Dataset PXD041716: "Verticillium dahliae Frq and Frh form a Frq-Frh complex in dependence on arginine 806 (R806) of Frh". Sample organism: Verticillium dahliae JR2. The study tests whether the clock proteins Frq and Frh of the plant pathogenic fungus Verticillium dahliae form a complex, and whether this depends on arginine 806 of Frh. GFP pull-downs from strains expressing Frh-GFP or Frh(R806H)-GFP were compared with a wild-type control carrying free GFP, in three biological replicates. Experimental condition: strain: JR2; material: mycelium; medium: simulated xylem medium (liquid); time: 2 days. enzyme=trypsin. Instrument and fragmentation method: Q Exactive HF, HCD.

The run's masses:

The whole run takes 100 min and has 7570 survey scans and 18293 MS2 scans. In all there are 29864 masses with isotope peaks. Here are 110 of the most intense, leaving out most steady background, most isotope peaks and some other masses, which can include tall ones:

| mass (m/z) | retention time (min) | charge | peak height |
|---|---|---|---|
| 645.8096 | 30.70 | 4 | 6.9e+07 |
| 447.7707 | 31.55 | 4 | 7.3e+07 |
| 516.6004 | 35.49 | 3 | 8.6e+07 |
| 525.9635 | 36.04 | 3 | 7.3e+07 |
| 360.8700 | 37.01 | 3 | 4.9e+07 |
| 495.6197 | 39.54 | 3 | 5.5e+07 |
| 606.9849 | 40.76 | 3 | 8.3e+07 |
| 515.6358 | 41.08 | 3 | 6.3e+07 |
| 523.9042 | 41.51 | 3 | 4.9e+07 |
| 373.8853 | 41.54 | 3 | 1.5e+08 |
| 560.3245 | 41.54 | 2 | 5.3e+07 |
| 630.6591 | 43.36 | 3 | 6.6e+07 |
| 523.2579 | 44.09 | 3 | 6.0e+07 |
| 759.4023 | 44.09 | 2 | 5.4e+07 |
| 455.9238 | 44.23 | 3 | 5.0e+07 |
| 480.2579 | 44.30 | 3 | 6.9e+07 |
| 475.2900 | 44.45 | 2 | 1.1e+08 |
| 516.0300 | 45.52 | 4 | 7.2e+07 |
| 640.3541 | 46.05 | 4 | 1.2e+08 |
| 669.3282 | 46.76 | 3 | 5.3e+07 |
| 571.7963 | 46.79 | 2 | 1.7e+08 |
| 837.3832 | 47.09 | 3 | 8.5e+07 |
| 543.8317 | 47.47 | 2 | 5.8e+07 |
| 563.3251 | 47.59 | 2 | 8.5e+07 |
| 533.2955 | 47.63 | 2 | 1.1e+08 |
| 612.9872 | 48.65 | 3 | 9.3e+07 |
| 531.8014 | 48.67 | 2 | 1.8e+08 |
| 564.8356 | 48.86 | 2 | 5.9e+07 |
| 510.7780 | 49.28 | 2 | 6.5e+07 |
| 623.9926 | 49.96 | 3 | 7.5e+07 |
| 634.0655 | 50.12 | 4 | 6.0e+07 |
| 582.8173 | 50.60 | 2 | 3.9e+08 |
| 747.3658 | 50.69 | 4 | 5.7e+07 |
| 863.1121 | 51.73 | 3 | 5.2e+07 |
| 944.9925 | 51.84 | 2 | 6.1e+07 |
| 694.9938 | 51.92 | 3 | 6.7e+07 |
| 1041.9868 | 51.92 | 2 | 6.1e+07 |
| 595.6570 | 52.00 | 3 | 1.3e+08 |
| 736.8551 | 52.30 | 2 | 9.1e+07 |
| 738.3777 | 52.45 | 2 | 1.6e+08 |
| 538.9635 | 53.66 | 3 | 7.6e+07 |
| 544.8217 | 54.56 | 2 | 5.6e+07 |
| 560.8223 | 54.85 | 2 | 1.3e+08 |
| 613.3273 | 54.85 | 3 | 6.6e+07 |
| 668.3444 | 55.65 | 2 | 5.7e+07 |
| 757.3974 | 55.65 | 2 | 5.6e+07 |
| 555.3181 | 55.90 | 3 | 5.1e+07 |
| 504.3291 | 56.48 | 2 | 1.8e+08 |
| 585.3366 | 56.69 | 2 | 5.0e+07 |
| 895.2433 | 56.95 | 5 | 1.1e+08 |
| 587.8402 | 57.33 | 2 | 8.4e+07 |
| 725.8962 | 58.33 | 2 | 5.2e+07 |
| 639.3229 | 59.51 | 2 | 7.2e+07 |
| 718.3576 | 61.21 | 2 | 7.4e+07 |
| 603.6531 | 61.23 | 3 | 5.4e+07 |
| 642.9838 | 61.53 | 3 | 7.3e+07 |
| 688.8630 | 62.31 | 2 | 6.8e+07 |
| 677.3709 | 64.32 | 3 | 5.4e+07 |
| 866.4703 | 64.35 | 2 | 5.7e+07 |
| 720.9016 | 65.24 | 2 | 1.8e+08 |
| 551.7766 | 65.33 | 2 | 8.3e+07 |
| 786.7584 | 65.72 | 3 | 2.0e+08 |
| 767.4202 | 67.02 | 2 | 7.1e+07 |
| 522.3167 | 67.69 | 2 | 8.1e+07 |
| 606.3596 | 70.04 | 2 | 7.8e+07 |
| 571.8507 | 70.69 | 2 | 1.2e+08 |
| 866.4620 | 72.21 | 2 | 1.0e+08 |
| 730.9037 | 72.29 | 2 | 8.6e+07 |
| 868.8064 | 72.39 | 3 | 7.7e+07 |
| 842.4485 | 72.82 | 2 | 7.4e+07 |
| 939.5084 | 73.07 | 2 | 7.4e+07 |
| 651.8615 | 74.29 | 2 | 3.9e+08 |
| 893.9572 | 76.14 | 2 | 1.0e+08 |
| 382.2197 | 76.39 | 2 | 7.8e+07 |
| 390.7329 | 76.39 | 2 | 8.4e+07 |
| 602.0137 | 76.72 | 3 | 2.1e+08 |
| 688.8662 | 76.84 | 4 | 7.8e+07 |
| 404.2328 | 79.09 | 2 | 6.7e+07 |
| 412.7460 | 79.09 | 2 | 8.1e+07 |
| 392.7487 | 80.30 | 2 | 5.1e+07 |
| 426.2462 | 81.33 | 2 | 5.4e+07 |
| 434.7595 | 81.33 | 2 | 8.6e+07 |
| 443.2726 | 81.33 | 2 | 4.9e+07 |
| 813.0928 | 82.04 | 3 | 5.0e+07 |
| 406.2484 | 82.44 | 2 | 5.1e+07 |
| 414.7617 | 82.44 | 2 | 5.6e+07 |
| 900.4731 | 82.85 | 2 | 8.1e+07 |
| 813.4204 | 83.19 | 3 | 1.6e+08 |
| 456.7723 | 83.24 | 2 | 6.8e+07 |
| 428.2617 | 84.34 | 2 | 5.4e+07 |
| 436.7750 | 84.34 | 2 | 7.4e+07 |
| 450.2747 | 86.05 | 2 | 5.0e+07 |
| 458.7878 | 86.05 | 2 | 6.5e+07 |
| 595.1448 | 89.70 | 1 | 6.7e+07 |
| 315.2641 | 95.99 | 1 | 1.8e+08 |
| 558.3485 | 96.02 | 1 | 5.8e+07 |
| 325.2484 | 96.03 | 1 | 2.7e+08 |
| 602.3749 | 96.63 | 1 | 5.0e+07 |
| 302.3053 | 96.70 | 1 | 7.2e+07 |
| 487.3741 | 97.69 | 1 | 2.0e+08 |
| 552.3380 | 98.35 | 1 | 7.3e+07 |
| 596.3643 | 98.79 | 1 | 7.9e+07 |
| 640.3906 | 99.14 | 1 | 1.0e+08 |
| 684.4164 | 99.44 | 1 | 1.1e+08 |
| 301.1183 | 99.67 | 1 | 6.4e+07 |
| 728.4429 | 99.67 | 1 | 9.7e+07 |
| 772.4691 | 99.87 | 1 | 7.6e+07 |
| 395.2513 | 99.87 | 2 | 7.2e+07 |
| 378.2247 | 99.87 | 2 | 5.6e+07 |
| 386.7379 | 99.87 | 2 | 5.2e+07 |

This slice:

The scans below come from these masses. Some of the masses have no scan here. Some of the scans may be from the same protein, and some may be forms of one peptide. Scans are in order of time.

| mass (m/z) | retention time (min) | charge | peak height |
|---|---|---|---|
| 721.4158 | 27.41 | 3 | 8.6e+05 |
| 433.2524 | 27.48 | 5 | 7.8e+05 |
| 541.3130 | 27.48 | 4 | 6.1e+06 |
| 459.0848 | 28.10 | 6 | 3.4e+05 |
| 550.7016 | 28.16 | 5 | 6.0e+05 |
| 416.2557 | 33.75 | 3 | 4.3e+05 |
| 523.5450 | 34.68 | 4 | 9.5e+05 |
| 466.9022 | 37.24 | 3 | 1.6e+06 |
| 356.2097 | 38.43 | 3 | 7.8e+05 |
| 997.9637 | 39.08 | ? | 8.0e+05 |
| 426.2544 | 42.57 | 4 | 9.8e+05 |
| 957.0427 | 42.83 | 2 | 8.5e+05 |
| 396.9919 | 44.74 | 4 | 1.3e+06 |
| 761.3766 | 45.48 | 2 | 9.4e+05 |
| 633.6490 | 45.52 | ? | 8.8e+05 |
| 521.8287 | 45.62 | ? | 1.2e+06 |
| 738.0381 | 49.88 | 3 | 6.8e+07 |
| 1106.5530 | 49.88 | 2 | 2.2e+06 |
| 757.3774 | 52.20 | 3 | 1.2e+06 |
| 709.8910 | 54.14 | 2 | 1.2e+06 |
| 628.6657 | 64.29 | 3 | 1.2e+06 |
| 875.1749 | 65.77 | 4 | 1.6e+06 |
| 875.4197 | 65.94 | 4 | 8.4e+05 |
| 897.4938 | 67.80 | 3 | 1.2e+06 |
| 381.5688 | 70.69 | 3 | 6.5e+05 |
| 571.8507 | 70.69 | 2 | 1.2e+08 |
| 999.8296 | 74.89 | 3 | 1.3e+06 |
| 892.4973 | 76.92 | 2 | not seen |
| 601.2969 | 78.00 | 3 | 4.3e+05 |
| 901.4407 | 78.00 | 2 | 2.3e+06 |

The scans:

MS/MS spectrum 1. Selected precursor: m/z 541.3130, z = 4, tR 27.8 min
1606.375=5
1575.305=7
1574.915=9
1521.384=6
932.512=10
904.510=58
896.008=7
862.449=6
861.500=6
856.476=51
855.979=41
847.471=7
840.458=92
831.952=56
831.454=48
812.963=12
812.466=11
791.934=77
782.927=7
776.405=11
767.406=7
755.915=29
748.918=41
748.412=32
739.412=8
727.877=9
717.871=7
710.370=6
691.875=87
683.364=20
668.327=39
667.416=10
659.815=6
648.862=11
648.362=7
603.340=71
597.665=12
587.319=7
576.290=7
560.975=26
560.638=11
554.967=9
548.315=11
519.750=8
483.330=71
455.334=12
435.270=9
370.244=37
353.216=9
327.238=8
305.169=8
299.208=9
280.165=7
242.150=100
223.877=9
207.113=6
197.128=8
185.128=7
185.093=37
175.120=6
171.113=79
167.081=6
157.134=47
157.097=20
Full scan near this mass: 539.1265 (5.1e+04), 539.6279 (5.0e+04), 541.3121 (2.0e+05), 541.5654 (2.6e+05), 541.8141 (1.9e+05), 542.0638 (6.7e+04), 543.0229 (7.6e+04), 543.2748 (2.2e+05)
Interpreted peaks:
- int PS-28, 157.097
- int AI-28, 157.134
- int PS-18, 167.081
- int AV, 171.113
- int PS, 185.093
- int AI, 185.128
- int AVA, 242.150
- b3, 299.208
- y3-18, 327.238
- b4-17, 353.216
- b4, 370.244
- y7^2, 435.270
- a5, 455.334
- b5, 483.330
- y9^2, 548.315
- y15^3, 560.638
- y11^2, 648.362
- y11^2 M+1, 648.862
- b7, 667.416
- y12-17^2, 683.364
- y12^2, 691.875
- y13-18^2, 739.412
- y13^2, 748.412
- y13^2 M+1, 748.918
- y14-18^2, 782.927
- y14^2, 791.934
- y15-18^2, 831.454
- y15-17^2, 831.952
- y15^2, 840.458
- y17^2, 932.512
Peptide candidates:
#1 KAVAIPSISAEPERRPDVVK - 0.90

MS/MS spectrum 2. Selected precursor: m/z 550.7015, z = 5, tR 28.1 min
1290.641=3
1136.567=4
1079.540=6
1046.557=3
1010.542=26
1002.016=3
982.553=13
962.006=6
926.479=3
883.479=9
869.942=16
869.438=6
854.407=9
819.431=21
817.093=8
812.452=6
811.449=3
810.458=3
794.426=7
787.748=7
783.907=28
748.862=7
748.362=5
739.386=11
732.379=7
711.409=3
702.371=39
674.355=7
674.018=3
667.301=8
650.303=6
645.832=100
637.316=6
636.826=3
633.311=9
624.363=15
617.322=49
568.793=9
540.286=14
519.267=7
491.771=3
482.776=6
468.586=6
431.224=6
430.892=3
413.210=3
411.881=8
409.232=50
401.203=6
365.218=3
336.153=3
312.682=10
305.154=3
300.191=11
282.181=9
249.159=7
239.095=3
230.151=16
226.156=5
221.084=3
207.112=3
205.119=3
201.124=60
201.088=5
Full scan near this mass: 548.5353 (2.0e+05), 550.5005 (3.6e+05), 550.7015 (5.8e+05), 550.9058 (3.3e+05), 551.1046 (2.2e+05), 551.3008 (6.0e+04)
Interpreted peaks:
- int AE, 201.088
- b2, 201.124
- y3^2, 205.119
- int KP, 226.156
- int TK, 230.151
- b3-18, 282.181
- b3, 300.191
- y5^2, 312.682
- int TAY, 336.153
- b7^2, 365.218
- int VAET, 401.203
- y3, 409.232
- y11^3, 411.881
- y12^3, 430.892
- y12^3 M+1, 431.224
- y13^3, 468.586
- y9^2, 540.286
- y10^2, 568.793
- y11^2, 617.322
- y5, 624.363
- y12-18^2, 636.826
- y12-17^2, 637.316
- y12^2, 645.832
- y19^3, 674.018
- y19^3 M+1, 674.355
- y13^2, 702.371
- b7-18, 711.409
- y6, 739.386
- y14^2, 783.907
- y23^3, 817.093
- y15^2, 819.431
- y7, 854.407
- y16^2, 869.942
- y17^2, 926.479
- y18^2, 962.006
- y19-17^2, 1002.016
- y19^2, 1010.542
- y9, 1079.540
- y10, 1136.567
- y12, 1290.641
Peptide candidates:
#1 TVVAETKPALTAYLGPGPKDDSKPHR selected as M+1 - 0.99

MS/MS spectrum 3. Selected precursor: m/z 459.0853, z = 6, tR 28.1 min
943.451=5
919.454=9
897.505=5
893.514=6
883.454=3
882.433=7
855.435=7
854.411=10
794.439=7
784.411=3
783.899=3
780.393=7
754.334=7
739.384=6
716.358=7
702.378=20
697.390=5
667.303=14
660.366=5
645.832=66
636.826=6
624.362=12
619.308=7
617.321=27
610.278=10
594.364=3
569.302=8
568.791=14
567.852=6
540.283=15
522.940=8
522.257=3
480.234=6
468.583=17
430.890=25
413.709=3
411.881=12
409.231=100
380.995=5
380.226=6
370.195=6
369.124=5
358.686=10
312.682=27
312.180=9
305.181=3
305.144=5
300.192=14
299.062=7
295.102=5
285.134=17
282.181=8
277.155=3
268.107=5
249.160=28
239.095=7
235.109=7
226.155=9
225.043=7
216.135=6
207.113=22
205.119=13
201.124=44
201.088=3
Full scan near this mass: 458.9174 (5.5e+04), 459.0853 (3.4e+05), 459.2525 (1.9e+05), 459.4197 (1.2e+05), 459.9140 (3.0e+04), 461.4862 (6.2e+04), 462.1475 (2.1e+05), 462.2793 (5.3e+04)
Interpreted peaks:
- int AE, 201.088
- b2, 201.124
- y3^2, 205.119
- int AY-28, 207.113
- int SK, 216.135
- int KP, 226.155
- int AY, 235.109
- int YL-28, 249.160
- int YL, 277.155
- b3-18, 282.181
- b3, 300.192
- y2, 312.180
- y5^2, 312.682
- y6^2, 370.195
- int PGPK, 380.226
- y3, 409.231
- y11^3, 411.881
- y12^3, 430.890
- y13^3, 468.583
- y14^3, 522.940
- y9^2, 540.283
- y10^2, 568.791
- y11^2, 617.321
- y5, 624.362
- y12-18^2, 636.826
- y12^2, 645.832
- y13^2, 702.378
- y6, 739.384
- y14^2, 783.899
- y7, 854.411
- b9, 897.505
Peptide candidates:
#1 TVVAETKPALTAYLGPGPKDDSKPHR selected as M+1 - 0.99

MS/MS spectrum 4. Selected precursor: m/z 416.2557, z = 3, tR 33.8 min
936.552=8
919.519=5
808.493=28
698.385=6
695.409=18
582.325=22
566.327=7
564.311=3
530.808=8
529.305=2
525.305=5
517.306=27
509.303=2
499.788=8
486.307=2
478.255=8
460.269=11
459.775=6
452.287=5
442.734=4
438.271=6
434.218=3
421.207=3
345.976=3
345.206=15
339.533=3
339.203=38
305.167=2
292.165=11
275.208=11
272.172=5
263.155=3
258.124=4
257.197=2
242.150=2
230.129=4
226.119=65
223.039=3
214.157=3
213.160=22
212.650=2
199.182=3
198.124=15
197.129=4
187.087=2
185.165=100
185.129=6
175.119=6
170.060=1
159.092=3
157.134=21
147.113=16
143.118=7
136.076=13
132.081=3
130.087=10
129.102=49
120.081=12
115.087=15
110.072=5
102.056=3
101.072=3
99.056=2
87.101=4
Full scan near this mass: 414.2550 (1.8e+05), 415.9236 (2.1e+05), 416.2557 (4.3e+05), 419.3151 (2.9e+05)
Interpreted peaks:
- immonium Q, 101.072
- y1-18, 129.102
- y1-17, 130.087
- immonium Y, 136.076
- y1, 147.113
- a2, 185.165
- int VP, 197.129
- int PQ-28, 198.124
- b2, 213.160
- int QL-28, 214.157
- int PQ, 226.119
- int QL, 242.150
- y2-18, 257.197
- y4^2, 263.155
- y2, 275.208
- int YK, 292.165
- y6-18^2, 339.203
- y9^3, 345.206
- int LGSY, 421.207
- b4, 438.271
- int PQLL, 452.287
- y8-18^2, 459.775
- y8-17^2, 460.269
- y9^2, 517.306
- y4, 525.305
- y5-18, 564.311
- y5, 582.325
- y6, 695.409
- b8, 808.493
- y8-17, 919.519
- y8, 936.552
Peptide candidates:
#1 LVPQLLGSYKK selected as M+1 - 0.99

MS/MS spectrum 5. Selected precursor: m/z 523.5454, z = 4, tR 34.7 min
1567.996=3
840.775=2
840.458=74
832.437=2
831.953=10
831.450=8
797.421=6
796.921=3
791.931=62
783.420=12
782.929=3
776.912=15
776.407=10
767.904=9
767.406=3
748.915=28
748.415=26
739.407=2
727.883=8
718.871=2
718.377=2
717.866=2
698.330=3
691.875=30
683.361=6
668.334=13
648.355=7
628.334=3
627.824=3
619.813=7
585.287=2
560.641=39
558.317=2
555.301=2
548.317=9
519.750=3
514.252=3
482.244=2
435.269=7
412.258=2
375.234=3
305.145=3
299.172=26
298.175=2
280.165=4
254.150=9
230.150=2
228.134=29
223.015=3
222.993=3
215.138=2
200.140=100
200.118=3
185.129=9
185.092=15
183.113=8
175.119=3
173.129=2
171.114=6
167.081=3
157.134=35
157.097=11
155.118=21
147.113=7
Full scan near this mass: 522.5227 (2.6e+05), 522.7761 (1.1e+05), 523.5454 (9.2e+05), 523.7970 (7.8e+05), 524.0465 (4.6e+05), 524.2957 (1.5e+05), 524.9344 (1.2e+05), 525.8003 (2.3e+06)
Compared with scan 1, this peptide measures about 71.07 Da lighter. Shared peaks include scan 1's y7^2, y9^2, y11^2, y12^2, y13^2, y14^2, y15^2 and y15^3. Moved by the same mass: that scan's b3 to 228.134 (b2 here), b4 to 299.172 (b3 here), b5 to 412.258 (b4 here).
Interpreted peaks:
- y1, 147.113
- int PS-28, 157.097
- int AI-28, 157.134
- int PS-18, 167.081
- int VA, 171.114
- y3^2, 173.129
- int PS, 185.092
- int AI, 185.129
- a2, 200.140
- b2, 228.134
- int IPS-18, 280.165
- int IPS, 298.175
- b3, 299.172
- b4, 412.258
- y7^2, 435.269
- y9^2, 548.317
- y15^3, 560.641
- int PSISAE, 585.287
- y11^2, 648.355
- y12-17^2, 683.361
- y12^2, 691.875
- y13-18^2, 739.407
- y13^2, 748.415
- y13^2 M+1, 748.915
- y14-18^2, 782.929
- y14-17^2, 783.420
- y14^2, 791.931
- y15-18^2, 831.450
- y15-18^2 M+1, 831.953
- y15^2, 840.458
Peptide candidates:
#1 (+57.02)-AVAIPSISAEPERRPDVVK - 0.70
#2 another sequence or form - 0.30

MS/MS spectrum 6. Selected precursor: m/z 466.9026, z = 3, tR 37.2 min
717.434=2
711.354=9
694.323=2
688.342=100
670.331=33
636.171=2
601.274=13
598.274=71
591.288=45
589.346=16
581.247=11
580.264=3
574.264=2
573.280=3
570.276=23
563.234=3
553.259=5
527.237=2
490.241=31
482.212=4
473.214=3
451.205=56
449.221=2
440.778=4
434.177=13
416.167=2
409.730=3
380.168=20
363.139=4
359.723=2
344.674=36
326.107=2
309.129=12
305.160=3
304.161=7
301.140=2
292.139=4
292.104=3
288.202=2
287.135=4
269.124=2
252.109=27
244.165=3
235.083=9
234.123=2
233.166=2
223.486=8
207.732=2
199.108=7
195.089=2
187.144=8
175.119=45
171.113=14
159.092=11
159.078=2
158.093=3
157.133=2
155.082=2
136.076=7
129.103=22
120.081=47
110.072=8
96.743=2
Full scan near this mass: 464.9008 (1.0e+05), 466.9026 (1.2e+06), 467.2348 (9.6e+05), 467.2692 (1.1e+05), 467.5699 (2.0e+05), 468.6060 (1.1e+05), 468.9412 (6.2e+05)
Interpreted peaks:
- immonium H, 110.072
- immonium F, 120.081
- y1-17, 158.093
- immonium W, 159.092
- int PT-28, 171.113
- y1, 175.119
- int HG, 195.089
- int PT, 199.108
- b2-17, 235.083
- b2, 252.109
- y2-17, 287.135
- b3-17, 292.104
- y2, 304.161
- b3, 309.129
- y5^2, 344.674
- b4-17, 363.139
- b4, 380.168
- b5-17, 434.177
- b5, 451.205
- y3-17, 473.214
- y3, 490.241
- a6, 570.276
- y4-18, 573.280
- y4-17, 574.264
- b6-18, 580.264
- b6-17, 581.247
- y4, 591.288
- b6, 598.274
- y5-18, 670.331
- y5, 688.342
- b7, 711.354
Peptide candidates:
#1 NHGAAFLPTWER - 0.99

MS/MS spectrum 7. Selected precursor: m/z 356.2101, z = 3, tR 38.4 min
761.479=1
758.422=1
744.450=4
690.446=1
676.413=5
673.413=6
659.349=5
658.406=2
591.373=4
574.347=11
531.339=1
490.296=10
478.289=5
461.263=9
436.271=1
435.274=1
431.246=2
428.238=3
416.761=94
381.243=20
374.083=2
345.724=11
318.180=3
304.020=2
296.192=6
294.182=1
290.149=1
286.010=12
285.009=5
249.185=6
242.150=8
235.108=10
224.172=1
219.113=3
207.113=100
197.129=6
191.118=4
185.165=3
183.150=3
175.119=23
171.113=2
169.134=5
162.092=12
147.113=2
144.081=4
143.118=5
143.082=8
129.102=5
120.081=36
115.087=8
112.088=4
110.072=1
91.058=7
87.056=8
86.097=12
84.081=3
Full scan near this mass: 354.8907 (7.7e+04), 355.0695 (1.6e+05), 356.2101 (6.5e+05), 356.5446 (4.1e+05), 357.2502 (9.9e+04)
Interpreted peaks:
- immonium L/I, 86.097
- immonium R-17, 112.088
- int AA-28, 115.087
- immonium F, 120.081
- int AA, 143.082
- int AV-28, 143.118
- int AV, 171.113
- y1, 175.119
- int FA-28, 191.118
- a2, 207.113
- int FA, 219.113
- b2, 235.108
- int AAV, 242.150
- int FAA, 290.149
- y4^2, 296.192
- y5^2, 345.724
- y6^2, 381.243
- y7^2, 416.761
- y3-17, 461.263
- y3, 478.289
- y8^2, 490.296
- y4-17, 574.347
- y4, 591.373
- y5-17, 673.413
- y5, 690.446
- y6-17, 744.450
- y6, 761.479
Peptide candidates:
#1 SFAAVIFRR - 0.99

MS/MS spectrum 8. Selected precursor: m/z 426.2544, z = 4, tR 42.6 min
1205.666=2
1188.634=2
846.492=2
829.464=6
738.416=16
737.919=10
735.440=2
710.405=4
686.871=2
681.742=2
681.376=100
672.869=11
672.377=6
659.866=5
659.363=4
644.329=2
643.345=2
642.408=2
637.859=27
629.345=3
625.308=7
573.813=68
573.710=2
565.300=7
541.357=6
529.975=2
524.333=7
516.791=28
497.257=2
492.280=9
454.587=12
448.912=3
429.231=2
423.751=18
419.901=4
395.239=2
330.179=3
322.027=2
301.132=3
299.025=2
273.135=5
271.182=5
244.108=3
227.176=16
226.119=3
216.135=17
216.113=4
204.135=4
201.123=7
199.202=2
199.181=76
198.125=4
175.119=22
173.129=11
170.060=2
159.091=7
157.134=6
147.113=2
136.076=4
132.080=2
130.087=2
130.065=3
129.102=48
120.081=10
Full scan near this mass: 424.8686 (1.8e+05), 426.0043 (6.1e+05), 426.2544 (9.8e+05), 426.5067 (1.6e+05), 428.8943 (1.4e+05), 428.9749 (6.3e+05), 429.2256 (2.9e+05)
Interpreted peaks:
- immonium F, 120.081
- immonium W, 159.091
- int IS-28, 173.129
- y1, 175.119
- int SK-18, 198.125
- a2, 199.181
- int IS, 201.123
- int WG-28, 216.113
- int SK, 216.135
- b2, 227.176
- int WG, 244.108
- y4^2, 271.182
- int NW-28, 273.135
- int NW, 301.132
- int SKN, 330.179
- y6^2, 395.239
- y7^2, 423.751
- y11^3, 454.587
- y12^3, 492.280
- y8^2, 516.791
- y4-17, 524.333
- y13^3, 529.975
- y4, 541.357
- y9-17^2, 565.300
- y9^2, 573.813
- y10^2, 637.859
- y5, 642.408
- y11-17^2, 672.869
- y11^2, 681.376
- y12^2, 737.919
- y12^2 M+1, 738.416
- y7-17, 829.464
- y7, 846.492
Peptide candidates:
#1 IIISKNWGFTPLRR selected as M+1 - 0.99

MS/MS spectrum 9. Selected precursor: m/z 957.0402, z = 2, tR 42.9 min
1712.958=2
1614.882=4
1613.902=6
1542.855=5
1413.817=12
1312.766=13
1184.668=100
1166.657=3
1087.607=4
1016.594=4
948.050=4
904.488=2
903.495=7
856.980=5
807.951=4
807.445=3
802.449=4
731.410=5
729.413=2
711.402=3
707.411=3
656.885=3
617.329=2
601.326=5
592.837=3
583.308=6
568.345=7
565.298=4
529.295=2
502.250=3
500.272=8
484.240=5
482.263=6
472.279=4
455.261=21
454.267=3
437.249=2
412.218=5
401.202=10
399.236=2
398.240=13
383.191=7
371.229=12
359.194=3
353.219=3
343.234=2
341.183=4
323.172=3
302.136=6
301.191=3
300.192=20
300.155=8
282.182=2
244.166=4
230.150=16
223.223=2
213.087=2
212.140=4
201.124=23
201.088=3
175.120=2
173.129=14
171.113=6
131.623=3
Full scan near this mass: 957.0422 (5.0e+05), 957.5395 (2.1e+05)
Interpreted peaks:
- int VA, 171.113
- a2, 173.129
- int AE, 201.088
- b2, 201.124
- int TK-18, 212.140
- int TK, 230.150
- y2, 244.166
- b3-18, 282.182
- int VAE, 300.155
- b3, 300.192
- y3, 301.191
- int AET, 302.136
- int ETK-18, 341.183
- a4, 343.234
- b4-18, 353.219
- int ETK, 359.194
- b4, 371.229
- y4, 398.240
- int VAET, 401.202
- int PALTA, 454.267
- y5, 455.261
- a5, 472.279
- b5-18, 482.263
- b5, 500.272
- y6, 568.345
- b6-18, 583.308
- y12^2, 592.837
- b6, 601.326
- int PALTAY, 617.329
- y13^2, 656.885
- y14^2, 707.411
- b7-18, 711.402
- b7, 729.413
- y7, 731.410
- y8, 802.449
- y16^2, 807.445
- y16^2 M+1, 807.951
- y17^2, 856.980
- y9, 903.495
- y11, 1087.607
- y12-18, 1166.657
- y12, 1184.668
- y13, 1312.766
- y14, 1413.817
- y15, 1542.855
- y16, 1613.902
- y17, 1712.958
Peptide candidates:
#1 TVVAETKPALTAYLGPGPK - 0.99

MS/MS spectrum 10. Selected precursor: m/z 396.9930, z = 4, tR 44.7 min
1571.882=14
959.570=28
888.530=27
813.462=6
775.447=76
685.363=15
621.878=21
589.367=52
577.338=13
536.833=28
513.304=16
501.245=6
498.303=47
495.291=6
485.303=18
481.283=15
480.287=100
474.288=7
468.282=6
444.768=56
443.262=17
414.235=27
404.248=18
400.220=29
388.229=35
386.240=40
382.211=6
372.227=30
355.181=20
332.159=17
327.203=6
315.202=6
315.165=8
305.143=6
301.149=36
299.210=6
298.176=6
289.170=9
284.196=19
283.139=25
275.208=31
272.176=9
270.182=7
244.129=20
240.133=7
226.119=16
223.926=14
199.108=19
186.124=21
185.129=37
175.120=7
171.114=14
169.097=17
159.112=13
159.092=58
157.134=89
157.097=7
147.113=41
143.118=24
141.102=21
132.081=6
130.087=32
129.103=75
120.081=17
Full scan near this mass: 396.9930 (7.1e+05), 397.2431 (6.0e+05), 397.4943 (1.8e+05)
Interpreted peaks:
- y1-18, 129.103
- y1-17, 130.087
- int GL-28, 143.118
- y1, 147.113
- int GV, 157.097
- int LA-28, 157.134
- immonium W, 159.092
- a2, 159.112
- b2-18, 169.097
- int GL, 171.114
- int LA, 185.129
- b3-18, 226.119
- b3, 244.129
- int VGL, 270.182
- y2, 275.208
- int GLL, 284.196
- int SGVG, 301.149
- int K(+57.02)E, 315.165
- int GVGL, 327.203
- a5, 372.227
- b5-18, 382.211
- y3-18, 386.240
- y5^2, 388.229
- b5, 400.220
- y3, 404.248
- int K(+57.02)EK, 443.262
- y6^2, 444.768
- y7^2, 480.287
- b6-18, 495.291
- int WK(+57.02)E, 501.245
- b6, 513.304
- y8^2, 536.833
- y4, 589.367
- y10^2, 621.878
- y5, 775.447
- y6, 888.530
- y7, 959.570
Peptide candidates:
#1 VSGVGLLALWK(+57.02)EKK - 0.85
#2 another sequence or form - 0.15

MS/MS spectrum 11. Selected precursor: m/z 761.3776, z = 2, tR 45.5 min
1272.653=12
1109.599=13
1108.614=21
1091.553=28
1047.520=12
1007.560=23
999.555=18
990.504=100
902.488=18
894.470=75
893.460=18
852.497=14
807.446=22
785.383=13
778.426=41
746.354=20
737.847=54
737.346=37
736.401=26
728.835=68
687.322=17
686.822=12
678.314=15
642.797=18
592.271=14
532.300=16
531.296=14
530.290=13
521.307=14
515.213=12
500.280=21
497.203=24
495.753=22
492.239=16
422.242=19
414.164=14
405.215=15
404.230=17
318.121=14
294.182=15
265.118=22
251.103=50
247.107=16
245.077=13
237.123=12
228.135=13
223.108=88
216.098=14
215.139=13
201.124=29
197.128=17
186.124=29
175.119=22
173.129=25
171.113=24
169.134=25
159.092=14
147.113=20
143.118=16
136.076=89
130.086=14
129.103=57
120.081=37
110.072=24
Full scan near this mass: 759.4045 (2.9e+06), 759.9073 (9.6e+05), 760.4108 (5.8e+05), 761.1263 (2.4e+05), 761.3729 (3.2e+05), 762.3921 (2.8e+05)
Interpreted peaks:
- immonium F, 120.081
- y1-18, 129.103
- y1-17, 130.086
- immonium Y, 136.076
- y1, 147.113
- a2, 223.108
- b2, 251.103
- y2, 294.182
- y7^2, 404.230
- y3-17, 405.215
- b3, 414.164
- y3, 422.242
- b4-18, 497.203
- b4, 515.213
- y4, 521.307
- y6, 736.401
- y7, 807.446
- y8, 894.470
- y9, 1007.560
- y10-17, 1091.553
- y10, 1108.614
Peptide candidates:
#1 SYYTLSASQVQFK - 0.90

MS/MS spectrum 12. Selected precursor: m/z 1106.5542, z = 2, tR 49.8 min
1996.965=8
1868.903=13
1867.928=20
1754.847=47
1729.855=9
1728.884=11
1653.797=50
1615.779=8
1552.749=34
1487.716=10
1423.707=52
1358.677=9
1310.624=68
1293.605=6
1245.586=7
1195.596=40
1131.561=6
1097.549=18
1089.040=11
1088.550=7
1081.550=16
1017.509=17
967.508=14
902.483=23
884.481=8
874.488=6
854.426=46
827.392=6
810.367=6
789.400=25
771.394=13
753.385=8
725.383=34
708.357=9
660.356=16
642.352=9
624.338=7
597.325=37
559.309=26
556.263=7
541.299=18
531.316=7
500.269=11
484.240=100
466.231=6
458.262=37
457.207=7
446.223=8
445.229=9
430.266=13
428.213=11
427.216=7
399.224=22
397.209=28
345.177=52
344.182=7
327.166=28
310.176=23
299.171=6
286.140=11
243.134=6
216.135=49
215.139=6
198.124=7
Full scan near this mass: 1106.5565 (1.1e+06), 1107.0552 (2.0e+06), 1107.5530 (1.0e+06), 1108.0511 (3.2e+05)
Interpreted peaks:
- b2-18, 198.124
- int LT, 215.139
- b2, 216.135
- int EL, 243.134
- y2, 310.176
- b3-18, 327.166
- int ELT, 344.182
- b3, 345.177
- y3, 397.209
- a4, 430.266
- int ELTT, 445.229
- int IDNN, 457.207
- b4, 458.262
- y4-18, 466.231
- y4, 484.240
- a5, 531.316
- b5-18, 541.299
- b5, 559.309
- y5, 597.325
- b6-18, 642.352
- b6, 660.356
- y6-17, 708.357
- y6, 725.383
- b7-18, 771.394
- b7, 789.400
- y7, 854.426
- a8, 874.488
- b8, 902.483
- y8, 967.508
- b9, 1017.509
- y9, 1081.550
- p-18^2, 1097.549
- b10, 1131.561
- y10, 1195.596
- b11, 1245.586
- y11-17, 1293.605
- y11, 1310.624
- b12, 1358.677
- y12, 1423.707
- b13, 1487.716
- y13, 1552.749
- b14, 1615.779
- y14, 1653.797
- y15, 1754.847
- y16, 1867.928
- y17, 1996.965
Peptide candidates:
#1 SKELTTEIDNNIEQISSYK - 0.99

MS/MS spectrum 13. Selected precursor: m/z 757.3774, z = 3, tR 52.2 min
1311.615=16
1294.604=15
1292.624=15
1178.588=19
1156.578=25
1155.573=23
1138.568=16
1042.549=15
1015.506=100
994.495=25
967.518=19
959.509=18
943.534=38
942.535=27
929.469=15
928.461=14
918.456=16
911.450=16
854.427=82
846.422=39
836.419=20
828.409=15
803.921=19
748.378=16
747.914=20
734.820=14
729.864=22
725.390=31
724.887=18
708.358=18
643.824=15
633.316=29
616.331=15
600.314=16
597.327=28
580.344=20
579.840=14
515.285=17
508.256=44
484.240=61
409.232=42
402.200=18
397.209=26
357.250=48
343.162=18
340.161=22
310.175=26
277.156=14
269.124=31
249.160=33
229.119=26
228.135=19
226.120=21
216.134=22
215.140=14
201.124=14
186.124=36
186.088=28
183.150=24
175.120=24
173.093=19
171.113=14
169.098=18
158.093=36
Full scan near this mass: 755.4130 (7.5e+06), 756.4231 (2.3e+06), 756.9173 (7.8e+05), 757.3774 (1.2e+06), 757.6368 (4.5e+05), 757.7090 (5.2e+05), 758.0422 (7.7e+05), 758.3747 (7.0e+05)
Interpreted peaks: no ion series assigned
Peptide candidates: none found

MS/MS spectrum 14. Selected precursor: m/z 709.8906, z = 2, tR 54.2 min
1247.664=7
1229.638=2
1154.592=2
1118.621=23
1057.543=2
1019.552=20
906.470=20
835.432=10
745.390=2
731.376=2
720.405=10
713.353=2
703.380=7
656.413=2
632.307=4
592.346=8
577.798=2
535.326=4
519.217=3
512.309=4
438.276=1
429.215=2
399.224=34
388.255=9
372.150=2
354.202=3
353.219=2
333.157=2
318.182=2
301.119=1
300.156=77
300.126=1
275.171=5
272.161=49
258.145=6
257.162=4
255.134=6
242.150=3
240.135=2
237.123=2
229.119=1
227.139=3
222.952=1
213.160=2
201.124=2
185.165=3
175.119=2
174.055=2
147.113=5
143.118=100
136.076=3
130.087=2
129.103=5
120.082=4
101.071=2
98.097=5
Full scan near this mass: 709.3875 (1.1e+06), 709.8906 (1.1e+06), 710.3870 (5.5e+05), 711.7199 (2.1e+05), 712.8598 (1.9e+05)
Interpreted peaks:
- y1-18, 129.103
- y1-17, 130.087
- y1, 147.113
- int VI-28, 185.165
- int LD-28, 201.124
- int VI, 213.160
- int LD, 229.119
- int EK-18, 240.135
- int EK, 258.145
- a3, 272.161
- b3, 300.156
- b4, 399.224
- b5, 512.309
- y6-17, 632.307
- y8, 906.470
- y9, 1019.552
- y10, 1118.621
Peptide candidates:
#1 ALDVIEKAMKGDK selected as M+1 - 0.65
#2 another sequence or form - 0.35

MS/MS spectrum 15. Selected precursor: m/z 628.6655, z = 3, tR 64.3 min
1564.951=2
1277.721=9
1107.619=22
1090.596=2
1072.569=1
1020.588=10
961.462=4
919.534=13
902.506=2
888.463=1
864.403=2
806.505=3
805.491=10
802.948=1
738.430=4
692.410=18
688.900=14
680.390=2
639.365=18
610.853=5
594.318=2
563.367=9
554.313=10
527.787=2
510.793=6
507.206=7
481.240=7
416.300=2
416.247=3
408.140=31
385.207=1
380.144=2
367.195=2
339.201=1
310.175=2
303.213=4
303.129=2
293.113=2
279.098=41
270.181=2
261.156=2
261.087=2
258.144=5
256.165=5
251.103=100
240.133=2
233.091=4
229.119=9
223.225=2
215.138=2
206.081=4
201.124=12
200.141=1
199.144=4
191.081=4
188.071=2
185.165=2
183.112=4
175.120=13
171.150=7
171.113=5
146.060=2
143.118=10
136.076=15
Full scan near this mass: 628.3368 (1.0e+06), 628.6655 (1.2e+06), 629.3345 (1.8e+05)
Interpreted peaks:
- immonium Y, 136.076
- int GL-28, 143.118
- int GL, 171.113
- int VV-28, 171.150
- y1, 175.120
- int LS-18, 183.112
- int VV, 199.144
- y3-17^2, 200.141
- int LS, 201.124
- int EV, 229.119
- int GLS-18, 240.133
- a2, 251.103
- int VVG, 256.165
- int GLS, 258.144
- b2-18, 261.087
- int VGL, 270.181
- b2, 279.098
- int YE, 293.113
- int STN, 303.129
- y2, 303.213
- a3, 380.144
- int EVVG, 385.207
- b3, 408.140
- y3, 416.300
- b4, 507.206
- y8^2, 510.793
- y9^2, 554.313
- y4, 563.367
- y10^2, 610.853
- y11^2, 639.365
- y12-17^2, 680.390
- y12^2, 688.900
- y5, 692.410
- y13^2, 738.430
- y14^2, 802.948
- y6, 805.491
- y7-17, 902.506
- y7, 919.534
- y8, 1020.588
- y9-17, 1090.596
- y9, 1107.619
- y11, 1277.721
Peptide candidates:
#1 DYEVVGLSTNIEFLKR selected as M+1 - 0.90

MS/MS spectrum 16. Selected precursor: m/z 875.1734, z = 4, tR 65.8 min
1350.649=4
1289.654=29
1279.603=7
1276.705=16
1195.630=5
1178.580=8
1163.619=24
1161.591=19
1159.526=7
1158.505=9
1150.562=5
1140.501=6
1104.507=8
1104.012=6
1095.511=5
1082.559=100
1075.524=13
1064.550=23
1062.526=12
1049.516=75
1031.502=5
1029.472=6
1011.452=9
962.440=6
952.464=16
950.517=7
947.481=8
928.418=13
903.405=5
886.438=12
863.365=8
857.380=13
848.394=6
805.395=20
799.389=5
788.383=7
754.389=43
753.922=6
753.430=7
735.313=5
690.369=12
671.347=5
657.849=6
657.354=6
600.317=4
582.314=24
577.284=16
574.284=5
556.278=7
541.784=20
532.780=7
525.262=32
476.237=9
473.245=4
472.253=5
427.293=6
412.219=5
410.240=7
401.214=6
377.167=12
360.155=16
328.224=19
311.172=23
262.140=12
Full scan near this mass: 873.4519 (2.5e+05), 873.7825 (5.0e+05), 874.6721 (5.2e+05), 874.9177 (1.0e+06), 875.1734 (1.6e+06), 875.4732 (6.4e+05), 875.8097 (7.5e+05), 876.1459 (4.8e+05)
Interpreted peaks:
- y2, 262.140
- b3, 328.224
- int PFD, 360.155
- y3, 377.167
- int PADK, 412.219
- b4, 427.293
- y4, 476.237
- y9^2, 525.262
- int PFDLT, 574.284
- y5, 577.284
- y6, 690.369
- y7, 805.395
- y8, 952.464
- y18-17^2, 1011.452
- y9-18, 1031.502
- y9, 1049.516
- b9, 1062.526
- y20^2, 1104.012
- y20^2 M+1, 1104.507
- b21-18^2, 1150.562
- y21-17^2, 1159.526
- b10, 1161.591
- y11, 1279.603
- b11, 1289.654
- y12, 1350.649
Peptide candidates:
#1 TILVYGHYDVQPADKSDGWATEPFDLTVDDK selected as M+2 - 0.99

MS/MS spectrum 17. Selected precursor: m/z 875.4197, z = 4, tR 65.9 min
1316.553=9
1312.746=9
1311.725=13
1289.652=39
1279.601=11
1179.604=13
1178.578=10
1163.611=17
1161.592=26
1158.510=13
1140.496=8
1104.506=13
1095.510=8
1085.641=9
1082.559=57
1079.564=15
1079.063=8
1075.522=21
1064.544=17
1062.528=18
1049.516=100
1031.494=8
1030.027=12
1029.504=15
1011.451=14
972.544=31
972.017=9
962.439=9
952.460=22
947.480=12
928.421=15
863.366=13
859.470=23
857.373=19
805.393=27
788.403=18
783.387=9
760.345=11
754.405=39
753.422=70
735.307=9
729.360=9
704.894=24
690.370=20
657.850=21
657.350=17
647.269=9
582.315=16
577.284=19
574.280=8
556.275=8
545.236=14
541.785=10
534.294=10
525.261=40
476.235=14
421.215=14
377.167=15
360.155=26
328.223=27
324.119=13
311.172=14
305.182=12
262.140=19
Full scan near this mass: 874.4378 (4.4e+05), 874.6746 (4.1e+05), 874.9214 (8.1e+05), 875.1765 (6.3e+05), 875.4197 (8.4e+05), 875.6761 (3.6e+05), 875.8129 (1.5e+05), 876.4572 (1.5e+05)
Interpreted peaks:
- y2, 262.140
- b3, 328.223
- int PFD, 360.155
- y3, 377.167
- y4, 476.235
- y9^2, 525.261
- y5, 577.284
- y6, 690.370
- y13-17^2, 760.345
- y7, 805.393
- y8, 952.460
- y18-17^2, 1011.451
- y9-18, 1031.494
- y9, 1049.516
- b9, 1062.528
- y20-17^2, 1095.510
- b10, 1161.592
- y11, 1279.601
- b11, 1289.652
Peptide candidates:
#1 TILVYGHYDVQPADKSDGWATEPFDLTVDDK selected as M+3 - 0.98

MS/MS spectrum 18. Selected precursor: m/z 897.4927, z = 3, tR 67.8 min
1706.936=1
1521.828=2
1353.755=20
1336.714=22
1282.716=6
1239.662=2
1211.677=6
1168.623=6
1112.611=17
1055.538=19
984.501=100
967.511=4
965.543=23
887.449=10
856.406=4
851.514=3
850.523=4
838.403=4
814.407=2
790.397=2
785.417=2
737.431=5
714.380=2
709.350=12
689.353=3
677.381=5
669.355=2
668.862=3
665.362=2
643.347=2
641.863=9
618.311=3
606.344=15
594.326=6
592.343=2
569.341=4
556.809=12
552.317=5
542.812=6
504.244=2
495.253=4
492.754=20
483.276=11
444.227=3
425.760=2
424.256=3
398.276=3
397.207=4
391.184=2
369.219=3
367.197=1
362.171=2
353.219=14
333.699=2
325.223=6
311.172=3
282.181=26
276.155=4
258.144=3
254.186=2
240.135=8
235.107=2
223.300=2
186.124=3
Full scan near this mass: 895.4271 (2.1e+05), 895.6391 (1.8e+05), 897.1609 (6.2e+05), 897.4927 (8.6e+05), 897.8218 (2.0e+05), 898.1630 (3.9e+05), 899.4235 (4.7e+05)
Interpreted peaks:
- int AAP, 240.135
- y2-18, 258.144
- y2, 276.155
- b2-18, 282.181
- int AAPA, 311.172
- int APAL, 353.219
- int DFV, 362.171
- int APPT, 367.197
- y3, 391.184
- int PALD, 397.207
- y8^2, 444.227
- y9^2, 492.754
- b5-18, 552.317
- int PPTAQV, 594.326
- y5, 618.311
- int PALDFV, 643.347
- y13^2, 668.862
- b13-17^2, 669.355
- y6, 689.353
- y7, 790.397
- y8, 887.449
- y9, 984.501
- y10, 1055.538
- y11, 1168.623
- y12, 1239.662
- y13, 1336.714
- b17, 1706.936
Peptide candidates:
#1 K(+58.01)LVGNPALDFVAAPALAPPTAQVDEK - 0.30
#2 another sequence or form - 0.70

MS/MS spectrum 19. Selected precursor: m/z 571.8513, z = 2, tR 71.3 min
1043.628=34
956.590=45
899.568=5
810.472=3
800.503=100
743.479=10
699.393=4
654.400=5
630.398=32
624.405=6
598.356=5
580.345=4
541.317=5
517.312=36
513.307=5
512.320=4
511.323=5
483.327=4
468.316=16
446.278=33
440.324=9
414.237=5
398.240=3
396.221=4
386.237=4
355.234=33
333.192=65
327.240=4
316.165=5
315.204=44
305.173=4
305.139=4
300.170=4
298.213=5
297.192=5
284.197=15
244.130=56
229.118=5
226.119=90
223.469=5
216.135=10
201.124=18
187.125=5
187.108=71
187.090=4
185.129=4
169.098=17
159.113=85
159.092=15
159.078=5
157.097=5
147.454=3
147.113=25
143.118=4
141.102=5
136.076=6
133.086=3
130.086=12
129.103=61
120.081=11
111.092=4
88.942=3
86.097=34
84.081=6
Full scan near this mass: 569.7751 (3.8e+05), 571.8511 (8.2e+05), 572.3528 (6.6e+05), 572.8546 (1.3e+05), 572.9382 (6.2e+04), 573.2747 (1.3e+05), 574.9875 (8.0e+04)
Relative to scan 10, this peptide measures about 442.25 Da lighter. The peaks in common include that scan's b3, b6 and y1. Shifted by that mass: scan 10's y5 to 333.192 (y2 here), y6 to 446.278 (y3 here), y7 to 517.312 (y4 here).
Interpreted peaks:
- immonium K-17, 84.081
- immonium L/I, 86.097
- y1-18, 129.103
- y1-17, 130.086
- y1, 147.113
- int GV, 157.097
- immonium W, 159.092
- a2, 159.113
- b2-18, 169.098
- int LA, 185.129
- b2, 187.108
- a3, 216.135
- b3-18, 226.119
- b3, 244.130
- int GLL, 284.197
- int LLA, 298.213
- int LW, 300.170
- y2-17, 316.165
- y2, 333.192
- int GLLA, 355.234
- y3, 446.278
- b6, 513.307
- y4, 517.312
- y5, 630.398
- y6, 743.479
- y7, 800.503
- y8, 899.568
- y9, 956.590
- y10, 1043.628
Peptide candidates:
#1 VSGVGLLALWK - 0.99

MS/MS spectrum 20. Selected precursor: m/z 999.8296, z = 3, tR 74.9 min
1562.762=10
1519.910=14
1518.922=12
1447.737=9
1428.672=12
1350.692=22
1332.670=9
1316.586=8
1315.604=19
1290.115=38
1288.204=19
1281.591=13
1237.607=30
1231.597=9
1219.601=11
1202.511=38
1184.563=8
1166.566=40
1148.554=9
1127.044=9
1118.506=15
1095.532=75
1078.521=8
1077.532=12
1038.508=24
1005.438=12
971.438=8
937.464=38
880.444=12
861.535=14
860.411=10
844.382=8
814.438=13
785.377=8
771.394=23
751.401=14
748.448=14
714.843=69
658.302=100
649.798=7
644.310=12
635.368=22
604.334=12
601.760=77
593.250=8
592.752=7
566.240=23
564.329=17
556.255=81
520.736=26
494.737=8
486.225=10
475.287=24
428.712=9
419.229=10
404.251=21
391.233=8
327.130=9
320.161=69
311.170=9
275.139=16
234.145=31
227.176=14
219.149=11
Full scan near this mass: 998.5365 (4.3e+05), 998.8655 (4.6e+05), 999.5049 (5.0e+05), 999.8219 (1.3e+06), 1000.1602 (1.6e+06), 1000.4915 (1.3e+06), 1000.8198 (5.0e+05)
Interpreted peaks:
- b3, 320.161
- a4, 391.233
- b4, 419.229
- y5, 564.329
- y6, 635.368
- y7, 748.448
- y8, 861.535
- y20^2, 1127.044
- y21^2, 1184.563
- y23-17^2, 1281.591
- y23^2, 1290.115
- y13, 1447.737
- y14, 1562.762
Peptide candidates:
#1 TAFVPNDGC(+57.02)LNFVDENDEVLLAGFGRK - 0.90

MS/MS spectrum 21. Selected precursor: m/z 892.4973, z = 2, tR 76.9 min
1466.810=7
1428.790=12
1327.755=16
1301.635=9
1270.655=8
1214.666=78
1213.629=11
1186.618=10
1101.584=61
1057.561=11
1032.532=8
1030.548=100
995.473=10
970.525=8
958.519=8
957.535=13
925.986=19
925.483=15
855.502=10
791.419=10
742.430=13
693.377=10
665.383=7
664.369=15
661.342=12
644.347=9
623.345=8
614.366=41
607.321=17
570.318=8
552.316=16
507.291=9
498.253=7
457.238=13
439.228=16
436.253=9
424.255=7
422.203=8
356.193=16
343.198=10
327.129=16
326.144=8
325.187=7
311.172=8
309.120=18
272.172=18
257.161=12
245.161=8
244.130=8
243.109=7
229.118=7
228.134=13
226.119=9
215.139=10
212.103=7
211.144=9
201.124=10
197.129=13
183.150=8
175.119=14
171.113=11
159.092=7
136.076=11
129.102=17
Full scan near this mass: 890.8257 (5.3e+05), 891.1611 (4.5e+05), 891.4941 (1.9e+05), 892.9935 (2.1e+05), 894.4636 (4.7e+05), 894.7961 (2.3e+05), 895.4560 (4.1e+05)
Interpreted peaks:
- immonium W, 159.092
- b2, 171.113
- y1, 175.119
- int LP-28, 183.150
- int TI-18, 197.129
- int LP, 211.144
- int TI, 215.139
- b3, 228.134
- int GGQ, 243.109
- y2, 272.172
- int QTI-18, 325.187
- int QTI, 343.198
- b4, 356.193
- b5-18, 439.228
- b5, 457.238
- b6-18, 552.316
- b6, 570.318
- y8, 1030.548
- y9, 1101.584
- y10, 1214.666
- y11, 1327.755
- y12, 1428.790
Peptide candidates:
#1 LGGQTILAPTFNWLPR - 0.99

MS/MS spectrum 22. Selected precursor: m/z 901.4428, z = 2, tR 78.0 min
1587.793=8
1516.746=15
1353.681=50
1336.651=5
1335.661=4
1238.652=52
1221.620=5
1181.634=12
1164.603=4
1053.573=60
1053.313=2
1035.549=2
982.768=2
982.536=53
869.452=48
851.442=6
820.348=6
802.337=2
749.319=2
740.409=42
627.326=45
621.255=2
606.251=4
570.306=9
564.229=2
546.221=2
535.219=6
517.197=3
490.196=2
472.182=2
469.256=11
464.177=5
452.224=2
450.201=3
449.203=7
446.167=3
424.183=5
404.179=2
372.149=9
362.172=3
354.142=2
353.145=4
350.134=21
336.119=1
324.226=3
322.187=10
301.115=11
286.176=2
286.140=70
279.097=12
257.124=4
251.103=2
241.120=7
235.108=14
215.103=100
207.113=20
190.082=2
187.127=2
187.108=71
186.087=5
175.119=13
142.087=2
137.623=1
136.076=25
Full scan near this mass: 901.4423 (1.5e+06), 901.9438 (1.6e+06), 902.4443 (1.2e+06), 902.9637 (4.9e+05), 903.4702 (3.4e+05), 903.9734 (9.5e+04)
Interpreted peaks:
- immonium Y, 136.076
- y1, 175.119
- int GQ, 186.087
- a2, 187.108
- int AY-28, 207.113
- b2, 215.103
- int AY, 235.108
- int YD-28, 251.103
- int GQA, 257.124
- int YD, 279.097
- b3, 286.140
- int DGQ, 301.115
- y2, 322.187
- int YDG, 336.119
- int AYD, 350.134
- int DGQA, 372.149
- b4, 449.203
- int YDGQ, 464.177
- y3, 469.256
- b5-18, 546.221
- b5, 564.229
- y4, 570.306
- b6, 621.255
- y5, 627.326
- y6, 740.409
- b8-18, 802.337
- b8, 820.348
- y7-18, 851.442
- y7, 869.452
- y8, 982.536
- y9, 1053.573
- y10-17, 1164.603
- y10, 1181.634
- y11-17, 1221.620
- y11, 1238.652
- y12-18, 1335.661
- y12-17, 1336.651
- y12, 1353.681
- y13, 1516.746
- y14, 1587.793
Peptide candidates:
#1 DVAYDGQALELGTFFR - 0.99

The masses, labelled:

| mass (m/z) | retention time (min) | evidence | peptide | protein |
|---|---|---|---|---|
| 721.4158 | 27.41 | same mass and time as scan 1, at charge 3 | KAVAIPSISAEPERRPDVVK | Peptidase M20 dimerisation domain-containing protein (A0A2J8DQE1) |
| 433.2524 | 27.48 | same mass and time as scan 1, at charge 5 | KAVAIPSISAEPERRPDVVK | Peptidase M20 dimerisation domain-containing protein (A0A2J8DQE1) |
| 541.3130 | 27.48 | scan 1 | KAVAIPSISAEPERRPDVVK | Peptidase M20 dimerisation domain-containing protein (A0A2J8DQE1) |
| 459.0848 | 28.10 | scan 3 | TVVAETKPALTAYLGPGPKDDSKPHR selected as M+1 | Phosphatidylethanolamine-binding protein (A0A2J8FCZ7) |
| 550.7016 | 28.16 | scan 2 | TVVAETKPALTAYLGPGPKDDSKPHR selected as M+1 | Phosphatidylethanolamine-binding protein (A0A2J8FCZ7) |
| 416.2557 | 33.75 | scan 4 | LVPQLLGSYKK selected as M+1 | Importin N-terminal domain-containing protein (A0AA45AI77) |
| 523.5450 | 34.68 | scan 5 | (+57.02)-AVAIPSISAEPERRPDVVK (uncertain) | Peptidase M20 dimerisation domain-containing protein (A0A2J8DQE1), if the peptide is right |
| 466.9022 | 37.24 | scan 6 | NHGAAFLPTWER | Importin N-terminal domain-containing protein (A0AA45AI77) |
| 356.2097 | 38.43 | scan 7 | SFAAVIFRR | Importin N-terminal domain-containing protein (A0AA45AI77) |
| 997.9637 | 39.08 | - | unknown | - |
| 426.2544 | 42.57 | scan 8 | IIISKNWGFTPLRR selected as M+1 | Uncharacterized protein (A0A2J8BXG0) |
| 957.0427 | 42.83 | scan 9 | TVVAETKPALTAYLGPGPK | Phosphatidylethanolamine-binding protein (A0A2J8FCZ7) |
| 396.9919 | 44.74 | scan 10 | VSGVGLLALWK(+57.02)EKK | 40S ribosomal protein S23 (A0A444RQV8) |
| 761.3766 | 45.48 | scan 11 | SYYTLSASQVQFK | ABC transporter domain-containing protein (A0A2J8C330) |
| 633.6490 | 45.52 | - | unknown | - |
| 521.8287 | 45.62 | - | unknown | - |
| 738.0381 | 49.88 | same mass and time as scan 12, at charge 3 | SKELTTEIDNNIEQISSYK | KRT10 of Homo sapiens (or a close relative), a contaminant |
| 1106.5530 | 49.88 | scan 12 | SKELTTEIDNNIEQISSYK | KRT10 of Homo sapiens (or a close relative), a contaminant |
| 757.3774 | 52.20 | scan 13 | unknown | - |
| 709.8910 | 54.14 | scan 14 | ALDVIEKAMKGDK selected as M+1 (uncertain) | ABC transporter domain-containing protein (A0A2J8C330), if the peptide is right |
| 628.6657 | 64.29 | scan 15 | DYEVVGLSTNIEFLKR selected as M+1 | - |
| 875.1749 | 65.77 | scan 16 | TILVYGHYDVQPADKSDGWATEPFDLTVDDK selected as M+2 | Peptidase M20 dimerisation domain-containing protein (A0A2J8DQE1) |
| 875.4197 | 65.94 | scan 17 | TILVYGHYDVQPADKSDGWATEPFDLTVDDK selected as M+3 | Peptidase M20 dimerisation domain-containing protein (A0A2J8DQE1) |
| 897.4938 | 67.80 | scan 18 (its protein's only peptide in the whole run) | K(+58.01)LVGNPALDFVAAPALAPPTAQVDEK (only a guess) | GTP-binding nuclear protein (A0A444RQ97), if the peptide is right (rests on one peptide) |
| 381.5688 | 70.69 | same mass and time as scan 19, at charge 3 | VSGVGLLALWK | 40S ribosomal protein S23 (A0A444RQV8) |
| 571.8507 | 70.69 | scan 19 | VSGVGLLALWK | 40S ribosomal protein S23 (A0A444RQV8) |
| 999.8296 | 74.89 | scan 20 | TAFVPNDGC(+57.02)LNFVDENDEVLLAGFGRK | 40S ribosomal protein S23 (A0A444RQV8) |
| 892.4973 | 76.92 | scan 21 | LGGQTILAPTFNWLPR | Importin N-terminal domain-containing protein (A0AA45AI77) |
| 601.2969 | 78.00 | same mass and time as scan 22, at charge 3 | DVAYDGQALELGTFFR | Phosphatidylethanolamine-binding protein (A0A2J8FCZ7) |
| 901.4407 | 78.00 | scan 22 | DVAYDGQALELGTFFR | Phosphatidylethanolamine-binding protein (A0A2J8FCZ7) |

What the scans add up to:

- Scans 1, 16 and 17: 2 peptides of Peptidase M20 dimerisation domain-containing protein (BJF96_g7025, A0A2J8DQE1). These scans cover residues 25-44 and 92-122 of its 476 residues. Scan 5 may belong here too.
- Scans 2, 3, 9 and 22: 3 peptides of Phosphatidylethanolamine-binding protein (BJF96_g6221, A0A2J8FCZ7). These scans cover residues 39-54 and 115-140 of its 199 residues.
- Scans 4, 6, 7 and 21: 4 peptides of Importin N-terminal domain-containing protein (BJF96_g9020, A0AA45AI77). These scans cover residues 64-72, 361-376, 727-737 and 858-869 of its 1096 residues.
- Scans 10, 19 and 20: 3 peptides of 40S ribosomal protein S23 (VDGE_01223, A0A444RQV8). These scans cover residues 123-149 and 166-179 of its 184 residues.